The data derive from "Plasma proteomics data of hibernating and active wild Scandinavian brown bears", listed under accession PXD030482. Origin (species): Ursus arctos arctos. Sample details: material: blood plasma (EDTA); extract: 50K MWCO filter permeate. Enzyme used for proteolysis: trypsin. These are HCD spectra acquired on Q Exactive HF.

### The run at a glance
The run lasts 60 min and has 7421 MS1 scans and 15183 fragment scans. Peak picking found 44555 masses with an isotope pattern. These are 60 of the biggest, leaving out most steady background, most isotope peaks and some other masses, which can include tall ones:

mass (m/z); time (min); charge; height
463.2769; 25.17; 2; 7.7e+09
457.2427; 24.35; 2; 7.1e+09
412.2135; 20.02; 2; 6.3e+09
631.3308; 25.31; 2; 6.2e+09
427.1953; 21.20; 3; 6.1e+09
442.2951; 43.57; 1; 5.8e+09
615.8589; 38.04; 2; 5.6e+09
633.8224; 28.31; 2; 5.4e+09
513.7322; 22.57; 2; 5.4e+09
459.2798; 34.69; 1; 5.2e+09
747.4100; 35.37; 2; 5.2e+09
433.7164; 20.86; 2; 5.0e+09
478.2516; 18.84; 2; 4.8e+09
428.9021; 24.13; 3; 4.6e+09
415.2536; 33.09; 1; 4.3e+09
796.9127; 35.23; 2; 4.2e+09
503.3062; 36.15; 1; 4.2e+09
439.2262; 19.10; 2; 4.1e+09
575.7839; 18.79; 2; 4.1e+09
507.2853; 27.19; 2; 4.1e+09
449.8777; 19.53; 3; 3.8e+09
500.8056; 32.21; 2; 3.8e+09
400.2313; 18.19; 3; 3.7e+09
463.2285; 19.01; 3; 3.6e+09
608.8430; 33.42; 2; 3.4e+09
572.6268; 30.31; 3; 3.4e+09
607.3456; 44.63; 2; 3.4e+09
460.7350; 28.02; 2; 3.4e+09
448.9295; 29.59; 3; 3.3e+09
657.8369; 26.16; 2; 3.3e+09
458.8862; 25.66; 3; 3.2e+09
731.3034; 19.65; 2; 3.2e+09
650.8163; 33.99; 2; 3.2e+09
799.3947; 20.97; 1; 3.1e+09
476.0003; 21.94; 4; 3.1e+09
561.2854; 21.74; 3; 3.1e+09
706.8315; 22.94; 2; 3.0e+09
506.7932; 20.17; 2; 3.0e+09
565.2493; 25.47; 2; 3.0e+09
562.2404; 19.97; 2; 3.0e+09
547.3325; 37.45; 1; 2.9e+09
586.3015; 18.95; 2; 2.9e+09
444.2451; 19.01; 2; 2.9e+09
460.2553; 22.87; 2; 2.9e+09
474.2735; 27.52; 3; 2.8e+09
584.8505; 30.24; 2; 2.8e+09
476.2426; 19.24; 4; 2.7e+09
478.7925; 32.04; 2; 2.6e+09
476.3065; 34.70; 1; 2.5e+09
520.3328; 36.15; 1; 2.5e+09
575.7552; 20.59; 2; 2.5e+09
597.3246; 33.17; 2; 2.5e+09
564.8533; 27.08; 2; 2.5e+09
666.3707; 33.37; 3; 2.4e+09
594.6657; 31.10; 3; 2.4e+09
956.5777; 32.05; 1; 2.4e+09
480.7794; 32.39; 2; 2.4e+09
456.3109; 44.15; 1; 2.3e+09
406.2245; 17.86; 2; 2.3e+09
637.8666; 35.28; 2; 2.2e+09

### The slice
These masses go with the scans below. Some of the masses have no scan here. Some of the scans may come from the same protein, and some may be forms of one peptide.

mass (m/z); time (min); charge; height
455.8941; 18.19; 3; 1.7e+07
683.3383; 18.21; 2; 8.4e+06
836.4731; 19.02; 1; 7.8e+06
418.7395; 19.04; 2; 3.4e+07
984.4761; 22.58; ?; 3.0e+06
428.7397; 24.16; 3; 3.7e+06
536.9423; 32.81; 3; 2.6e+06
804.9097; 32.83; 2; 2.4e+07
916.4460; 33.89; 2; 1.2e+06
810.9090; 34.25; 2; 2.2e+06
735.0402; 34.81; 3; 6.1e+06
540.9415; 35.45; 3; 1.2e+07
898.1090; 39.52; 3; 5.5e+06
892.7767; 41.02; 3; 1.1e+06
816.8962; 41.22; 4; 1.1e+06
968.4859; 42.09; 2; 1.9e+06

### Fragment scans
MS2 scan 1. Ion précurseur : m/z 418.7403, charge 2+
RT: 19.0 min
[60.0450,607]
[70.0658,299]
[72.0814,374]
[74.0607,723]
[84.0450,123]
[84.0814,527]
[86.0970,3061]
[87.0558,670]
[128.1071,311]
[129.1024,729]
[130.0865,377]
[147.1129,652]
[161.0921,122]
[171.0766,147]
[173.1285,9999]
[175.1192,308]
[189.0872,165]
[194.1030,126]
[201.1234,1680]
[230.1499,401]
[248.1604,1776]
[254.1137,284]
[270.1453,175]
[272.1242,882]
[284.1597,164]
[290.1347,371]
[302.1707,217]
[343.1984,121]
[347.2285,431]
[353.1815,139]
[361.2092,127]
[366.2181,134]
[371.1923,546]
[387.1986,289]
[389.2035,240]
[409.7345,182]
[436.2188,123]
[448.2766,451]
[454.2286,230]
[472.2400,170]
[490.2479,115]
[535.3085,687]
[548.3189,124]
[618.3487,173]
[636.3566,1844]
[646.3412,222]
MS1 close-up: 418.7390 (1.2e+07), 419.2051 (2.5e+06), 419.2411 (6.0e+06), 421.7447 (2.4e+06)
Suggested sequence: SLTSTVTK, 0.99
From: Apolipoprotein A-I (APOA1, A0A452S0P0, Ursus americanus)
Marked peaks: {"a2": 173.1285, "immonium L/I": 86.0970, "y6": 636.3566, "y2": 248.1604, "b2": 201.1234, "int(TST-18)": 272.1242, "y1-18": 129.1024, "immonium T": 74.0607, "y5": 535.3085, "y1": 147.1129, "a1": 60.0450, "b4-18": 371.1923, "immonium K-17": 84.0814, "y4": 448.2766, "y3": 347.2285, "y2-18": 230.1499, "y1-17": 130.0865, "immonium V": 72.0814, "int(TST)": 290.1347, "b4": 389.2035, "b3": 302.1707, "precursor-18^2": 409.7345, "y6-18": 618.3487, "b5-18": 472.2400, "int(TS)": 189.0872, "b3-18": 284.1597, "int(TS-18)": 171.0766, "y7-18^2": 366.2181, "a4": 361.2092, "int(TS-28)": 161.0921, "b5": 490.2479}

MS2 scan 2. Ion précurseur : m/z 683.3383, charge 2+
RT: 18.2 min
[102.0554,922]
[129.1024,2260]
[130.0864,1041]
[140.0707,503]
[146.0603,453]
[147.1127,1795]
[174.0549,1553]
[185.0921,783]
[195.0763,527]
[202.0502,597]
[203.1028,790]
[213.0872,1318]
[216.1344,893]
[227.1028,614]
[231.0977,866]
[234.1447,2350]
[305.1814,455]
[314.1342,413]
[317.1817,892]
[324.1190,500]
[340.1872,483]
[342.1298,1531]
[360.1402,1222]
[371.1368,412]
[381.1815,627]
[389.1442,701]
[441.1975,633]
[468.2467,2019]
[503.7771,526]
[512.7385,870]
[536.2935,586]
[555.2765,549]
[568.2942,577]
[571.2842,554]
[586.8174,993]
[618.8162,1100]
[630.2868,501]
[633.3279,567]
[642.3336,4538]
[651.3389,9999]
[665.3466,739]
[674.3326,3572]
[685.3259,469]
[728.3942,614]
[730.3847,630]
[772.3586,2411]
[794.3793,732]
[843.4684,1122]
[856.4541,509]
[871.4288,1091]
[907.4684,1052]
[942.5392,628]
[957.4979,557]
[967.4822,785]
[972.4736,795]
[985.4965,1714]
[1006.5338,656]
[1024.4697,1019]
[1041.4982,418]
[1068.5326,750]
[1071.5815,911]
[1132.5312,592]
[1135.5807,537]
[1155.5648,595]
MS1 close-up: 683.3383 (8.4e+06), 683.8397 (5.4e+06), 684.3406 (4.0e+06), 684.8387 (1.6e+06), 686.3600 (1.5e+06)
Suggested sequence: ETEVLRQEM[Oxidation]SK, 0.99
From: Apolipoprotein A-I (APOA1, A0A452S0P0, Ursus americanus)
Marked peaks: {"precursor-64^2": 651.3389, "precursor-18^2": 674.3326, "y2": 234.1447, "y1-18": 129.1024, "y1": 147.1127, "b8": 985.4965, "b3-18": 342.1298, "b2-18": 213.0872, "b3": 360.1402, "y7-64": 843.4684, "y10^2": 618.8162, "y7": 907.4684, "y1-17": 130.0864, "y10-64^2": 586.8174, "a1": 102.0554, "y9-64": 1071.5815, "y2-18": 216.1344, "y3-64": 317.1817, "b2": 231.0977, "a2": 203.1028, "b8-18": 967.4822, "b9-64": 1068.5326, "y6": 794.3793, "y8": 1006.5338, "b4-18": 441.1975, "y6-64": 730.3847, "y8-64": 942.5392, "y3": 381.1815, "b6": 728.3942, "b10-64": 1155.5648, "b9": 1132.5312, "y9-64^2": 536.2935, "y9^2": 568.2942, "a8": 957.4979, "y9": 1135.5807, "b7": 856.4541}

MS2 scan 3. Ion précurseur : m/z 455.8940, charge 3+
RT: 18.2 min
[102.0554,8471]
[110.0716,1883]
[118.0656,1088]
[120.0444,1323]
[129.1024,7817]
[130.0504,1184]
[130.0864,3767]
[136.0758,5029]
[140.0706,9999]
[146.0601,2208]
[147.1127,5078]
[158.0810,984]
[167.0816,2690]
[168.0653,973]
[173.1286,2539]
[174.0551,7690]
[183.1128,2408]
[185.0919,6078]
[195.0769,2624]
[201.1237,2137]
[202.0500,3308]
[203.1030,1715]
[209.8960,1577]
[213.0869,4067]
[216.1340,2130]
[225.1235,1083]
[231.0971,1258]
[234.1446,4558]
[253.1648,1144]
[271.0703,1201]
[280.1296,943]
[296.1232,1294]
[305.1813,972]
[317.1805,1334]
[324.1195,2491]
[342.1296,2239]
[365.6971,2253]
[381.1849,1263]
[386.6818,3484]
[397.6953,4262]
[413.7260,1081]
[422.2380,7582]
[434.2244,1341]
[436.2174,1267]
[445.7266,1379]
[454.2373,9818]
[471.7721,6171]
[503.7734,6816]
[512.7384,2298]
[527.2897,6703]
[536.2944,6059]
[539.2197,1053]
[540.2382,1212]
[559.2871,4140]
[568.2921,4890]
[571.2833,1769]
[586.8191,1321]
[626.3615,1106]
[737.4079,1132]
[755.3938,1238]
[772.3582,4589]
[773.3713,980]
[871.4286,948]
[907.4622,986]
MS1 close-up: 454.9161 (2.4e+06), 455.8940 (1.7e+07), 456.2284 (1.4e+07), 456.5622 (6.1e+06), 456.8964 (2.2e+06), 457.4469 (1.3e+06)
The same neutral mass as scan 2, in a different charge state and at about the same time. Recurring here: that scan's b2, y1, y2, y7 and y9^2.
Suggested sequence: ETEVLRQEM[Oxidation]SK, 0.99
From: Apolipoprotein A-I (APOA1, A0A452S0P0, Ursus americanus)
Marked peaks: {"y7^2": 454.2373, "a1": 102.0554, "y1-18": 129.1024, "y7-64^2": 422.2380, "y8^2": 503.7734, "int(LRQE)": 527.2897, "y8-64^2": 471.7721, "y9-64^2": 536.2944, "y1": 147.1127, "y9^2": 568.2921, "y2": 234.1446, "y6^2": 397.6953, "y9-18^2": 559.2871, "b2-18": 213.0869, "y1-17": 130.0864, "y6-64^2": 365.6971, "b3-18": 342.1296, "y2-18": 216.1340, "a2": 203.1030, "y7-17^2": 445.7266, "y3-64": 317.1805, "b2": 231.0971, "y7": 907.4622}

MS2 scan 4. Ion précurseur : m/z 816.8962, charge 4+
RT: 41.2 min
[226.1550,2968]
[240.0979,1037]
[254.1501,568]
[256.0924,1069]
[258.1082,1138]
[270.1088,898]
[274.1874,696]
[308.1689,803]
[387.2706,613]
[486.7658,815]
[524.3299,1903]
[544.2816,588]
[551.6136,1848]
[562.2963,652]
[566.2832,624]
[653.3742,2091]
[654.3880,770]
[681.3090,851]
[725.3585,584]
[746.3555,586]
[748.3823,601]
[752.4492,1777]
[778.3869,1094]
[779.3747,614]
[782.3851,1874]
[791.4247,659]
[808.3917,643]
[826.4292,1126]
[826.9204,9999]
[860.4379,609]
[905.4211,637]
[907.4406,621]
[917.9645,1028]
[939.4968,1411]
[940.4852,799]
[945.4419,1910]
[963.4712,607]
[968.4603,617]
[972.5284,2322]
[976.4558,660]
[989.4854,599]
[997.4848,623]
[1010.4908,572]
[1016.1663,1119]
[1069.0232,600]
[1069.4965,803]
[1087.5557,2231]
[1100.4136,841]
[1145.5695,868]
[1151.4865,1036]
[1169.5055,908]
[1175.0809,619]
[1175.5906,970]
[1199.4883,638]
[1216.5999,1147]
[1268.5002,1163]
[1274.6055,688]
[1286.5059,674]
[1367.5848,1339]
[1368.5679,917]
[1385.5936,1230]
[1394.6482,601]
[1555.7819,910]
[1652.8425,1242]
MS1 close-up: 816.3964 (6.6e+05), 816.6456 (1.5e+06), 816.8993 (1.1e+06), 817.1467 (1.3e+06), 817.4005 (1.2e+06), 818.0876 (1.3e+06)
Suggested sequence: EQIGPVTQEFWDN[Deamidated]LEKETEVLRQEMSK, 0.55
From: Apolipoprotein A-I (APOA1, A0A452S0P0, Ursus americanus), if the peptide is right
Marked peaks: {"y8-18": 972.5284, "b2": 258.1082, "y6": 778.3869, "b2-18": 240.0979, "y15^2": 917.9645, "y8-18^2": 486.7658, "y14^2": 860.4379}

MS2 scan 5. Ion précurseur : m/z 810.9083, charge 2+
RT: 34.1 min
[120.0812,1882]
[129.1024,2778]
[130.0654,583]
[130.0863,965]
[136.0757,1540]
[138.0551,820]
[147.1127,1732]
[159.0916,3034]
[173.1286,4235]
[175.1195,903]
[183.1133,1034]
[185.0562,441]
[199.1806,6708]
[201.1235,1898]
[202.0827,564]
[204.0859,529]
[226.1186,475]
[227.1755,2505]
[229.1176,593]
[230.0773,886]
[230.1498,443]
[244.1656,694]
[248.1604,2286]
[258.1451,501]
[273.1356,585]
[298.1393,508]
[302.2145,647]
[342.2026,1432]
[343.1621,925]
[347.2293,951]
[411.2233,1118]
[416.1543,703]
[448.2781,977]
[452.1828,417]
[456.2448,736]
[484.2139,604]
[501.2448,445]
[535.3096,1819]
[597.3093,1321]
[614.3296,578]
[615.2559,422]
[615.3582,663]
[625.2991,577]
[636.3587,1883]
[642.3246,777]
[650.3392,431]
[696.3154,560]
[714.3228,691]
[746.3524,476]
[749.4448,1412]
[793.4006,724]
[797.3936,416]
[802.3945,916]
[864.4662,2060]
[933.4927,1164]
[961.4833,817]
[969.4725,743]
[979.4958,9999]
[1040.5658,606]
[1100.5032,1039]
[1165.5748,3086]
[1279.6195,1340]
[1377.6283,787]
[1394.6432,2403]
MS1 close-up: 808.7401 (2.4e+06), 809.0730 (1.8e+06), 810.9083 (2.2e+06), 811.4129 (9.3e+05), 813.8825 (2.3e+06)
Relative to scan 1, this peptide measures about 784.34 Da heavier. Recurring here: that scan's y1, y2, y3, y4, y5 and y6.
Suggested sequence: LLDNWDS[Formyl]LTSTVTK, 0.90
From: Apolipoprotein A-I (APOA1, A0A452S0P0, Ursus americanus)
Marked peaks: {"y9": 979.4958, "a2": 199.1806, "int(TV-28)": 173.1286, "y10": 1165.5748, "immonium W": 159.0916, "y1-18": 129.1024, "b2": 227.1755, "y12": 1394.6432, "y2": 248.1604, "y8": 864.4662, "int(TV)": 201.1235, "y6": 636.3587, "y5": 535.3096, "y1": 147.1127, "b3": 342.2026, "y7": 749.4448, "y11": 1279.6195, "int(TV-18)": 183.1133, "y4": 448.2781, "y1-17": 130.0863, "y3": 347.2293, "int(LDN)": 343.1621, "precursor-17^2": 802.3945, "int(DN)": 230.0773, "y9-18": 961.4833, "y12-17": 1377.6283, "b5": 642.3246, "b4": 456.2448, "int(DNW)": 416.1543, "int(LD)": 229.1176, "a5": 614.3296, "b5-17": 625.2991, "int(DN-28)": 202.0827, "y2-18": 230.1498}

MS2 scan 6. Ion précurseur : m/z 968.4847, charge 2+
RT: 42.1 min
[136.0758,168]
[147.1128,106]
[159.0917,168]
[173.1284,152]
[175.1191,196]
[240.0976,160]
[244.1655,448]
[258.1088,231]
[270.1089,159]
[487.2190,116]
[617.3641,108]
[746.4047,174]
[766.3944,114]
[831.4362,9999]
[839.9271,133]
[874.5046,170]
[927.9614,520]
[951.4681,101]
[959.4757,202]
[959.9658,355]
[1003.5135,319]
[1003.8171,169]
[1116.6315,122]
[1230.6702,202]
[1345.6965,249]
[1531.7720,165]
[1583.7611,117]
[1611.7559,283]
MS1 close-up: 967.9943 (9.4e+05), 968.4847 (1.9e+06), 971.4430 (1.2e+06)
Suggested sequence: QEFWDNLEKETEVLR, 0.90
From: Apolipoprotein A-I (APOA1, A0A452S0P0, Ursus americanus)
Marked peaks: {"precursor-17^2": 959.9658, "y11": 1345.6965, "b2": 258.1088, "y10": 1230.6702, "precursor-18^2": 959.4757, "y1": 175.1191, "y6": 746.4047, "y7": 874.5046, "immonium W": 159.0917, "y12": 1531.7720, "b2-18": 240.0976, "y13^2": 839.9271, "y9": 1116.6315, "y12^2": 766.3944, "y5": 617.3641}

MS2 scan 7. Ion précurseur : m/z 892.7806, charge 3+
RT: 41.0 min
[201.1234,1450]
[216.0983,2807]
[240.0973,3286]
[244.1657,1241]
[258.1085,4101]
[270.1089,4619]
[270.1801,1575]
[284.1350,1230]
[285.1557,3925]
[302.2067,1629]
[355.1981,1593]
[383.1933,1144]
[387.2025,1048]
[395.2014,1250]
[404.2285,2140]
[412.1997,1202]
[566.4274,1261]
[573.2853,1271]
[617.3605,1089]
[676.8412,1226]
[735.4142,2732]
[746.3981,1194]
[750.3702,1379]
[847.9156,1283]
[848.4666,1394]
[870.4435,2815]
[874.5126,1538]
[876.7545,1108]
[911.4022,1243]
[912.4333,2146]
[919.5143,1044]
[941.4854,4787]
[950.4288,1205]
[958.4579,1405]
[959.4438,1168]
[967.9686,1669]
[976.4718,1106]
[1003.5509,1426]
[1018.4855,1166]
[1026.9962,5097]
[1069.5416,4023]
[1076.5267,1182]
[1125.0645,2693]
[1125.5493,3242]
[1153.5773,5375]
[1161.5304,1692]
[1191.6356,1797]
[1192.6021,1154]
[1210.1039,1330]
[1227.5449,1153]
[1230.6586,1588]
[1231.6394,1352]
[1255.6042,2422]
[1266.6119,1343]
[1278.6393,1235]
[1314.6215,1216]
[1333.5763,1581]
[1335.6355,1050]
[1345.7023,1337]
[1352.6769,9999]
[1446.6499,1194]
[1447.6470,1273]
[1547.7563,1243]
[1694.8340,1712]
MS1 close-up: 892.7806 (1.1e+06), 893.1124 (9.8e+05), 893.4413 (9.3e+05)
Against scan 6, this peptide measures about 740.37 Da heavier. Recurring here: that scan's y5, y6, y7, y10 and y11. Moved by the same mass, divided by the ion's charge: scan 6's y13^2 to 1210.1039 (y20^2 here).
Suggested sequence: EQIGPVTQEFW[Oxidation]DNLEKETEVLR, 0.90
From: Apolipoprotein A-I (APOA1, A0A452S0P0, Ursus americanus)
Marked peaks: {"y19^2": 1153.5773, "y16^2": 1026.9962, "b2": 258.1085, "b2-18": 240.0973, "y18^2": 1125.0645, "y14^2": 912.4333, "y13": 1694.8340, "y15-17^2": 967.9686, "int(GPVT)": 355.1981, "y10": 1230.6586, "y7": 874.5126, "y8": 1003.5509, "y11": 1345.7023, "y20^2": 1210.1039, "y13^2": 847.9156, "b12+i": 1447.6470, "y12": 1547.7563, "b11-17": 1314.6215, "y6": 746.3981, "b12": 1446.6499, "y17^2": 1076.5267, "y16-17^2": 1018.4855, "y15^2": 976.4718, "y5": 617.3605}

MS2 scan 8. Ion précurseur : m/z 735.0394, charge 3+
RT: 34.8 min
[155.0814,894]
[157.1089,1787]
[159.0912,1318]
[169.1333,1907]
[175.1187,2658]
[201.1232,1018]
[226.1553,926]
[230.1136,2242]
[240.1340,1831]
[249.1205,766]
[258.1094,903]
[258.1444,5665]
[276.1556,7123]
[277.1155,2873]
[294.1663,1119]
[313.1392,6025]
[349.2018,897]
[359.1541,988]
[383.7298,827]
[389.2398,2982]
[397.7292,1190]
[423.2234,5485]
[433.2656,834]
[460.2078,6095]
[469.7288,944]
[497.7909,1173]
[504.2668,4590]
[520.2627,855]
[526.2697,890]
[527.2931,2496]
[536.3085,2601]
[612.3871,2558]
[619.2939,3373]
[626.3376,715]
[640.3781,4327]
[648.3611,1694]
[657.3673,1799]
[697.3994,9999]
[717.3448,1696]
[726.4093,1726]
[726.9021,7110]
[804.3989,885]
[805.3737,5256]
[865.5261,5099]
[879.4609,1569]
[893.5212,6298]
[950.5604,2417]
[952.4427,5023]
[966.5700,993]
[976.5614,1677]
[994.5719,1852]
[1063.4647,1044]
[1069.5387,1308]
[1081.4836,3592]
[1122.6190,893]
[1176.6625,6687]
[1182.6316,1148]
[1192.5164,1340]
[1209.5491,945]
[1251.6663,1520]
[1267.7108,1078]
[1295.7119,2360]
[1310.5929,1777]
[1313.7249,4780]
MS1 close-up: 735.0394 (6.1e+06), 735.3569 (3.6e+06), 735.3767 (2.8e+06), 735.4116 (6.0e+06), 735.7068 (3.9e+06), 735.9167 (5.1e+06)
Suggested sequence: LREQIGPVTQEFWDN[Deamidated]LEK, 0.99
From: Apolipoprotein A-I (APOA1, A0A452S0P0, Ursus americanus)
Marked peaks: {"b6": 697.3994, "y2": 276.1556, "b8": 893.5212, "y2-18": 258.1444, "y6": 805.3737, "a8": 865.5261, "y7": 952.4427, "y4": 504.2668, "b5": 640.3781, "y8": 1081.4836, "y5": 619.2939, "y3": 389.2398, "a5": 612.3871, "b4": 527.2931, "int(TQ)": 230.1136, "b9": 994.5719, "y10": 1310.5929, "b9-18": 976.5614, "b11": 1251.6663, "y9-17": 1192.5164, "immonium W": 159.0912, "b7^2": 397.7292, "b9^2": 497.7909, "y8-18": 1063.4647, "int(VT)": 201.1232, "a9": 966.5700, "int(TQE)": 359.1541, "y9": 1209.5491, "int(EQ)": 258.1094, "b6^2": 349.2018, "int(GP)": 155.0814, "b10": 1122.6190, "b11^2": 626.3376}

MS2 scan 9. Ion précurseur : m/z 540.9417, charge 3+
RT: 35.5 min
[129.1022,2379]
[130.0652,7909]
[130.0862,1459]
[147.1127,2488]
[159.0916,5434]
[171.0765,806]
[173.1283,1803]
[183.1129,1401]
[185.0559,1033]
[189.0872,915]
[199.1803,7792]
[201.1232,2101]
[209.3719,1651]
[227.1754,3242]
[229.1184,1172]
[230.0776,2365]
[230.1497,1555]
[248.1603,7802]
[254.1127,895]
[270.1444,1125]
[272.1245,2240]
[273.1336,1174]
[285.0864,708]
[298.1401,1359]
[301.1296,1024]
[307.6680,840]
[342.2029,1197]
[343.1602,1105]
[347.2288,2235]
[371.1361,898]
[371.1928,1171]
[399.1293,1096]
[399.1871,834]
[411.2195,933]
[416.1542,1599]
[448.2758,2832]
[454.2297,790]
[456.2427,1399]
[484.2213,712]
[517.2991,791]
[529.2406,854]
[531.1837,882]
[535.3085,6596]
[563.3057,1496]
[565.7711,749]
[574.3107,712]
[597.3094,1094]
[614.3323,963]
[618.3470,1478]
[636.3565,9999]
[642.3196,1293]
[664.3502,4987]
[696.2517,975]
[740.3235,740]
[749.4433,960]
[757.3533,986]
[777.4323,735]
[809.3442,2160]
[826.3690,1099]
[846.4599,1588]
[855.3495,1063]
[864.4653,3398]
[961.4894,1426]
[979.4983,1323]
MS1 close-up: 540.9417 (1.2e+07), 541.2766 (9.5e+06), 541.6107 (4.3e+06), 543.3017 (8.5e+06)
Same neutral mass as scan 5, in a different charge state. Shared peaks include that scan's y2, y3, y4, y5, y6, y7, y8 and y9.
Suggested sequence: LLDNWDS[Formyl]LTSTVTK, 0.70 / LLDNWDSLT[Formyl]STVTK, 0.15
The fragments leave the site open.
From: Apolipoprotein A-I (APOA1, A0A452S0P0, Ursus americanus)
Marked peaks, taking the likeliest candidate: {"y6": 636.3565, "y2": 248.1603, "a2": 199.1803, "y5": 535.3085, "immonium W": 159.0916, "y8": 864.4653, "b2": 227.1754, "y4": 448.2758, "y1": 147.1127, "y1-18": 129.1022, "int(DN)": 230.0776, "y3": 347.2288, "int(TV)": 201.1232, "int(TV-28)": 173.1283, "int(DNW)": 416.1542, "y8-18": 846.4599, "y2-18": 230.1497, "y6-18": 618.3470, "y1-17": 130.0862, "y9-18": 961.4894, "int(TV-18)": 183.1129, "b4": 456.2427, "y9": 979.4983, "b5": 642.3196, "b3": 342.2029, "int(NW-28)": 273.1336, "int(LD)": 229.1184, "int(LDN)": 343.1602, "b7-17": 855.3495, "int(NW)": 301.1296, "b6": 757.3533, "a5": 614.3323, "y7": 749.4433, "int(TS)": 189.0872, "int(DNWD)": 531.1837, "int(LDNW)": 529.2406, "int(TS-18)": 171.0765, "y5-18": 517.2991, "b6-17": 740.3235}

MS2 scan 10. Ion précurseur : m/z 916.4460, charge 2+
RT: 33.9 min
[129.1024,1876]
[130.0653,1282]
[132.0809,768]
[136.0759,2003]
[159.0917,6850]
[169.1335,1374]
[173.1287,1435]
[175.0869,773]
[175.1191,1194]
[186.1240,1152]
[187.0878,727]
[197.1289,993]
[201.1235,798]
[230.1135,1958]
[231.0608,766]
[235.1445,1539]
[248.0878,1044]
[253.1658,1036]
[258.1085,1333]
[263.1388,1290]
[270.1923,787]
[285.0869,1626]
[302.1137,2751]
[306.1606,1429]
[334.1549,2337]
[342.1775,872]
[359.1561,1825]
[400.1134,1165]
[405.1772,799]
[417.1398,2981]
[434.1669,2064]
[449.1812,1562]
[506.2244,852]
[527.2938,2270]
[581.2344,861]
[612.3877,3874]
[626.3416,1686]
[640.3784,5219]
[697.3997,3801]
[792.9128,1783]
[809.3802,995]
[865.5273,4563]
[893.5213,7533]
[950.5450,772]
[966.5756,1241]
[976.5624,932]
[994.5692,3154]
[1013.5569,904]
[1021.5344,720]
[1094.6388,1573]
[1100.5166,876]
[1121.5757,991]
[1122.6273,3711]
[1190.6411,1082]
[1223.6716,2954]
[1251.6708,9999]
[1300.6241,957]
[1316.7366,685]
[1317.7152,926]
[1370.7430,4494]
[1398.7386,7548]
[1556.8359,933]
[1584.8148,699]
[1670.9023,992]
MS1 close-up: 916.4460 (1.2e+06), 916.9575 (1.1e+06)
Against scan 8, the neutral mass is about 371.22 Da lighter. Recurring here: scan 8's b4, b5, b6, b8, b9, b10, b11 and b11^2. Shifted by that mass: scan 8's y7 to 581.2344 (y4 here).
Suggested sequence: LREQIGPVTQEFWDN, 0.90
From: Apolipoprotein A-I (APOA1, A0A452S0P0, Ursus americanus)
Marked peaks: {"b11": 1251.6708, "b12": 1398.7386, "b8": 893.5213, "immonium W": 159.0917, "b5": 640.3784, "a8": 865.5273, "a12": 1370.7430, "a5": 612.3877, "b6": 697.3997, "b10": 1122.6273, "b9": 994.5692, "y3-17": 417.1398, "a11": 1223.6716, "int(WD)": 302.1137, "int(FW)": 334.1549, "b4": 527.2938, "y3": 434.1669, "int(TQ)": 230.1135, "int(TQE)": 359.1561, "b13^2": 792.9128, "b11^2": 626.3416, "a10": 1094.6388, "int(FWD)": 449.1812, "int(VT-28)": 173.1287, "int(FW-28)": 306.1606, "int(PV-28)": 169.1335, "int(EQ)": 258.1085, "a9": 966.5756, "y2": 248.0878, "b2-17": 253.1658, "int(PV)": 197.1289, "b9-18": 976.5624, "y4": 581.2344, "int(TQEF)": 506.2244, "int(QEF)": 405.1772, "int(VT)": 201.1235, "b2": 270.1923, "y2-17": 231.0608, "b13": 1584.8148}

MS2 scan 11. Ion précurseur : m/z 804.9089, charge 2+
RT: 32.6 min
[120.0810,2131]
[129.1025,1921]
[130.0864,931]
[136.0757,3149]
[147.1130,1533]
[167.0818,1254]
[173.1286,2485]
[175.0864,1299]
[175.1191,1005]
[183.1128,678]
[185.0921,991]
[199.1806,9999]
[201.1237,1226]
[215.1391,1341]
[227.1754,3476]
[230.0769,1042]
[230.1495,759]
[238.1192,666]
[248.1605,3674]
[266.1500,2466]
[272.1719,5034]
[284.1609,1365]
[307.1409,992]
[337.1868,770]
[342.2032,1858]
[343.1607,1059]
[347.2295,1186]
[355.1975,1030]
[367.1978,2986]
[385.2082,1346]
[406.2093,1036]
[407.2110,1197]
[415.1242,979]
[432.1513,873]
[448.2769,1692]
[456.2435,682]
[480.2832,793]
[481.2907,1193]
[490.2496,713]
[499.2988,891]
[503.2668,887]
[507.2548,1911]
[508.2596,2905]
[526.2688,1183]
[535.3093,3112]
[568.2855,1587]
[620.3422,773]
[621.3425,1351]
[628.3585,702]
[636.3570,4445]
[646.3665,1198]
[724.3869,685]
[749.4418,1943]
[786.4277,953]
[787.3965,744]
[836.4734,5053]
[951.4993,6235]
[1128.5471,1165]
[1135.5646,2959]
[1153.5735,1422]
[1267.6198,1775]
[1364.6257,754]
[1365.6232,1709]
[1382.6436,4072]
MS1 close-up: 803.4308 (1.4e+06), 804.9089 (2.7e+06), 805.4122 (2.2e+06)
Compared with scan 5, this peptide measures about 12.00 Da lighter. Recurring here: that scan's b4, y1, y2, y3, y4, y5, y6 and y7. Shifted by that mass: that scan's y10 to 1153.5735, y11 to 1267.6198, y12 to 1382.6436.
Suggested sequence: LLDNW[Oxidation]DSLTSTVTK, 0.90
From: Apolipoprotein A-I (APOA1, A0A452S0P0, Ursus americanus)
Marked peaks: {"a2": 199.1806, "y9": 951.4993, "y8": 836.4734, "y6": 636.3570, "y12": 1382.6436, "y2": 248.1605, "b2": 227.1754, "y5": 535.3093, "y10-18": 1135.5646, "int(SL-28)": 173.1286, "y7": 749.4418, "y1-18": 129.1025, "b3": 342.2032, "y11": 1267.6198, "y12-17": 1365.6232, "y4": 448.2769, "y10-18^2": 568.2855, "y1": 147.1130, "y10": 1153.5735, "int(LT)": 215.1391, "int(SL)": 201.1237, "y3": 347.2295, "int(LDN)": 343.1607, "int(DN)": 230.0769, "y1-17": 130.0864, "int(DNW[Oxidation])": 432.1513, "y2-18": 230.1495, "y12-18": 1364.6257, "b4": 456.2435, "int(SL-18)": 183.1128}

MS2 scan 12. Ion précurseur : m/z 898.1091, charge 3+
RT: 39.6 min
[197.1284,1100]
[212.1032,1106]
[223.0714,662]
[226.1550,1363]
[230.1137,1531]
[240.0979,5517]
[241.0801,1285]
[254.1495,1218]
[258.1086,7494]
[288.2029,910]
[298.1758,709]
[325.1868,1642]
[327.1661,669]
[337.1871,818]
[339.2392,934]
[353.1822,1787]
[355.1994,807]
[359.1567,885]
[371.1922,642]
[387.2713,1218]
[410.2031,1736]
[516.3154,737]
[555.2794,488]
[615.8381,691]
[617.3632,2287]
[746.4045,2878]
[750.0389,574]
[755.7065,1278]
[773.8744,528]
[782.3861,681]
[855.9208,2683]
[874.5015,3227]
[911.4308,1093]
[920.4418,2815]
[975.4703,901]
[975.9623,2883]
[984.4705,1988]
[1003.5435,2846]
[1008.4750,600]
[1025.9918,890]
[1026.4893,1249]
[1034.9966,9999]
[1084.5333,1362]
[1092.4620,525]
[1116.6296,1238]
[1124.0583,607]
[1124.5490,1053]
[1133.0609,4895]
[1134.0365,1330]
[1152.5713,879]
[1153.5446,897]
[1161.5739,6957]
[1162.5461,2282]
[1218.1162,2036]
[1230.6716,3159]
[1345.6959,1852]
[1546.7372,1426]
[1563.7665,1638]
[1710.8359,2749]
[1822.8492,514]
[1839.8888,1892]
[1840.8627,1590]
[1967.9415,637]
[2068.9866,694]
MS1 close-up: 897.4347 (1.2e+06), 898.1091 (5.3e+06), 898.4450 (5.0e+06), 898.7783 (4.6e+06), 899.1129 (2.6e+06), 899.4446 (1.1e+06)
Against scan 7, the neutral mass is about 15.99 Da heavier. Recurring here: scan 7's b2, y5, y6, y7, y8, y10 and y11. Moved by the same mass, divided by the ion's charge: scan 7's y12 to 1563.7665, y13 to 1710.8359, y13^2 to 855.9208, y14^2 to 920.4418, y15^2 to 984.4705.
Suggested sequence: EQIGPVTQEFW[Dioxidation]DNLEKETEVLR, 0.90
From: Apolipoprotein A-I (APOA1, A0A452S0P0, Ursus americanus)
Marked peaks: {"y16^2": 1034.9966, "b2": 258.1086, "y19^2": 1161.5739, "b2-18": 240.0979, "y18^2": 1133.0609, "y7": 874.5015, "y10": 1230.6716, "y15-17^2": 975.9623, "y6": 746.4045, "y8": 1003.5435, "y14^2": 920.4418, "y13": 1710.8359, "y13^2": 855.9208, "y5": 617.3632, "y20^2": 1218.1162, "y15^2": 984.4705, "y14": 1839.8888, "y11": 1345.6959, "b3-18": 353.1822, "b4-18": 410.2031, "y12": 1563.7665, "a2": 230.1137, "y12-17": 1546.7372, "y17^2": 1084.5333, "b2-17": 241.0801, "y16-17^2": 1026.4893, "y9": 1116.6296, "y3": 387.2713, "int(GPV)": 254.1495, "int(PV)": 197.1284, "y14-18^2": 911.4308, "y18-17^2": 1124.5490, "y2": 288.2029, "y15-18^2": 975.4703, "y16-18^2": 1025.9918, "int(TQE)": 359.1567, "y19-18^2": 1152.5713, "int(GPVT)": 355.1994, "y4": 516.3154, "int(PVT)": 298.1758, "y16": 2068.9866, "y10^2": 615.8381, "y12^2": 782.3861, "b3": 371.1922, "y15": 1967.9415, "y18-18^2": 1124.0583, "y12-17^2": 773.8744, "y14-17": 1822.8492, "int(PVTQE)": 555.2794}

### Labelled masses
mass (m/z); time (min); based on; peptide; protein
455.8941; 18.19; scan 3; ETEVLRQEM[Oxidation]SK; APOA1
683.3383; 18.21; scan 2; ETEVLRQEM[Oxidation]SK; APOA1
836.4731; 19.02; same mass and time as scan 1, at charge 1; SLTSTVTK; APOA1
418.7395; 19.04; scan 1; SLTSTVTK; APOA1
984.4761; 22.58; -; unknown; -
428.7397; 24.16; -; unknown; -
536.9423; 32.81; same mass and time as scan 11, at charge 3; LLDNW[Oxidation]DSLTSTVTK; APOA1
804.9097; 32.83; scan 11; LLDNW[Oxidation]DSLTSTVTK; APOA1
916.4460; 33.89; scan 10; LREQIGPVTQEFWDN; APOA1
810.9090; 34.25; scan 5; LLDNWDS[Formyl]LTSTVTK; APOA1
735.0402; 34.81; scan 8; LREQIGPVTQEFWDN[Deamidated]LEK; APOA1
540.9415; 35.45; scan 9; LLDNWDS[Formyl]LTSTVTK (site uncertain); APOA1
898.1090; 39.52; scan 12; EQIGPVTQEFW[Dioxidation]DNLEKETEVLR; APOA1
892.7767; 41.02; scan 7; EQIGPVTQEFW[Oxidation]DNLEKETEVLR; APOA1
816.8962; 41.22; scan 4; EQIGPVTQEFWDN[Deamidated]LEKETEVLRQEMSK (uncertain); APOA1, if the peptide is right
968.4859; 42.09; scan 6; QEFWDNLEKETEVLR; APOA1

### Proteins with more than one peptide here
- Scans 1, 2, 3, 5, 6, 7, 8, 9, 10, 11 and 12: 7 peptides of Apolipoprotein A-I (APOA1, A0A452S0P0, Ursus americanus). These scans cover residues 69-111 of its 266 residues. Scan 4 may belong here too.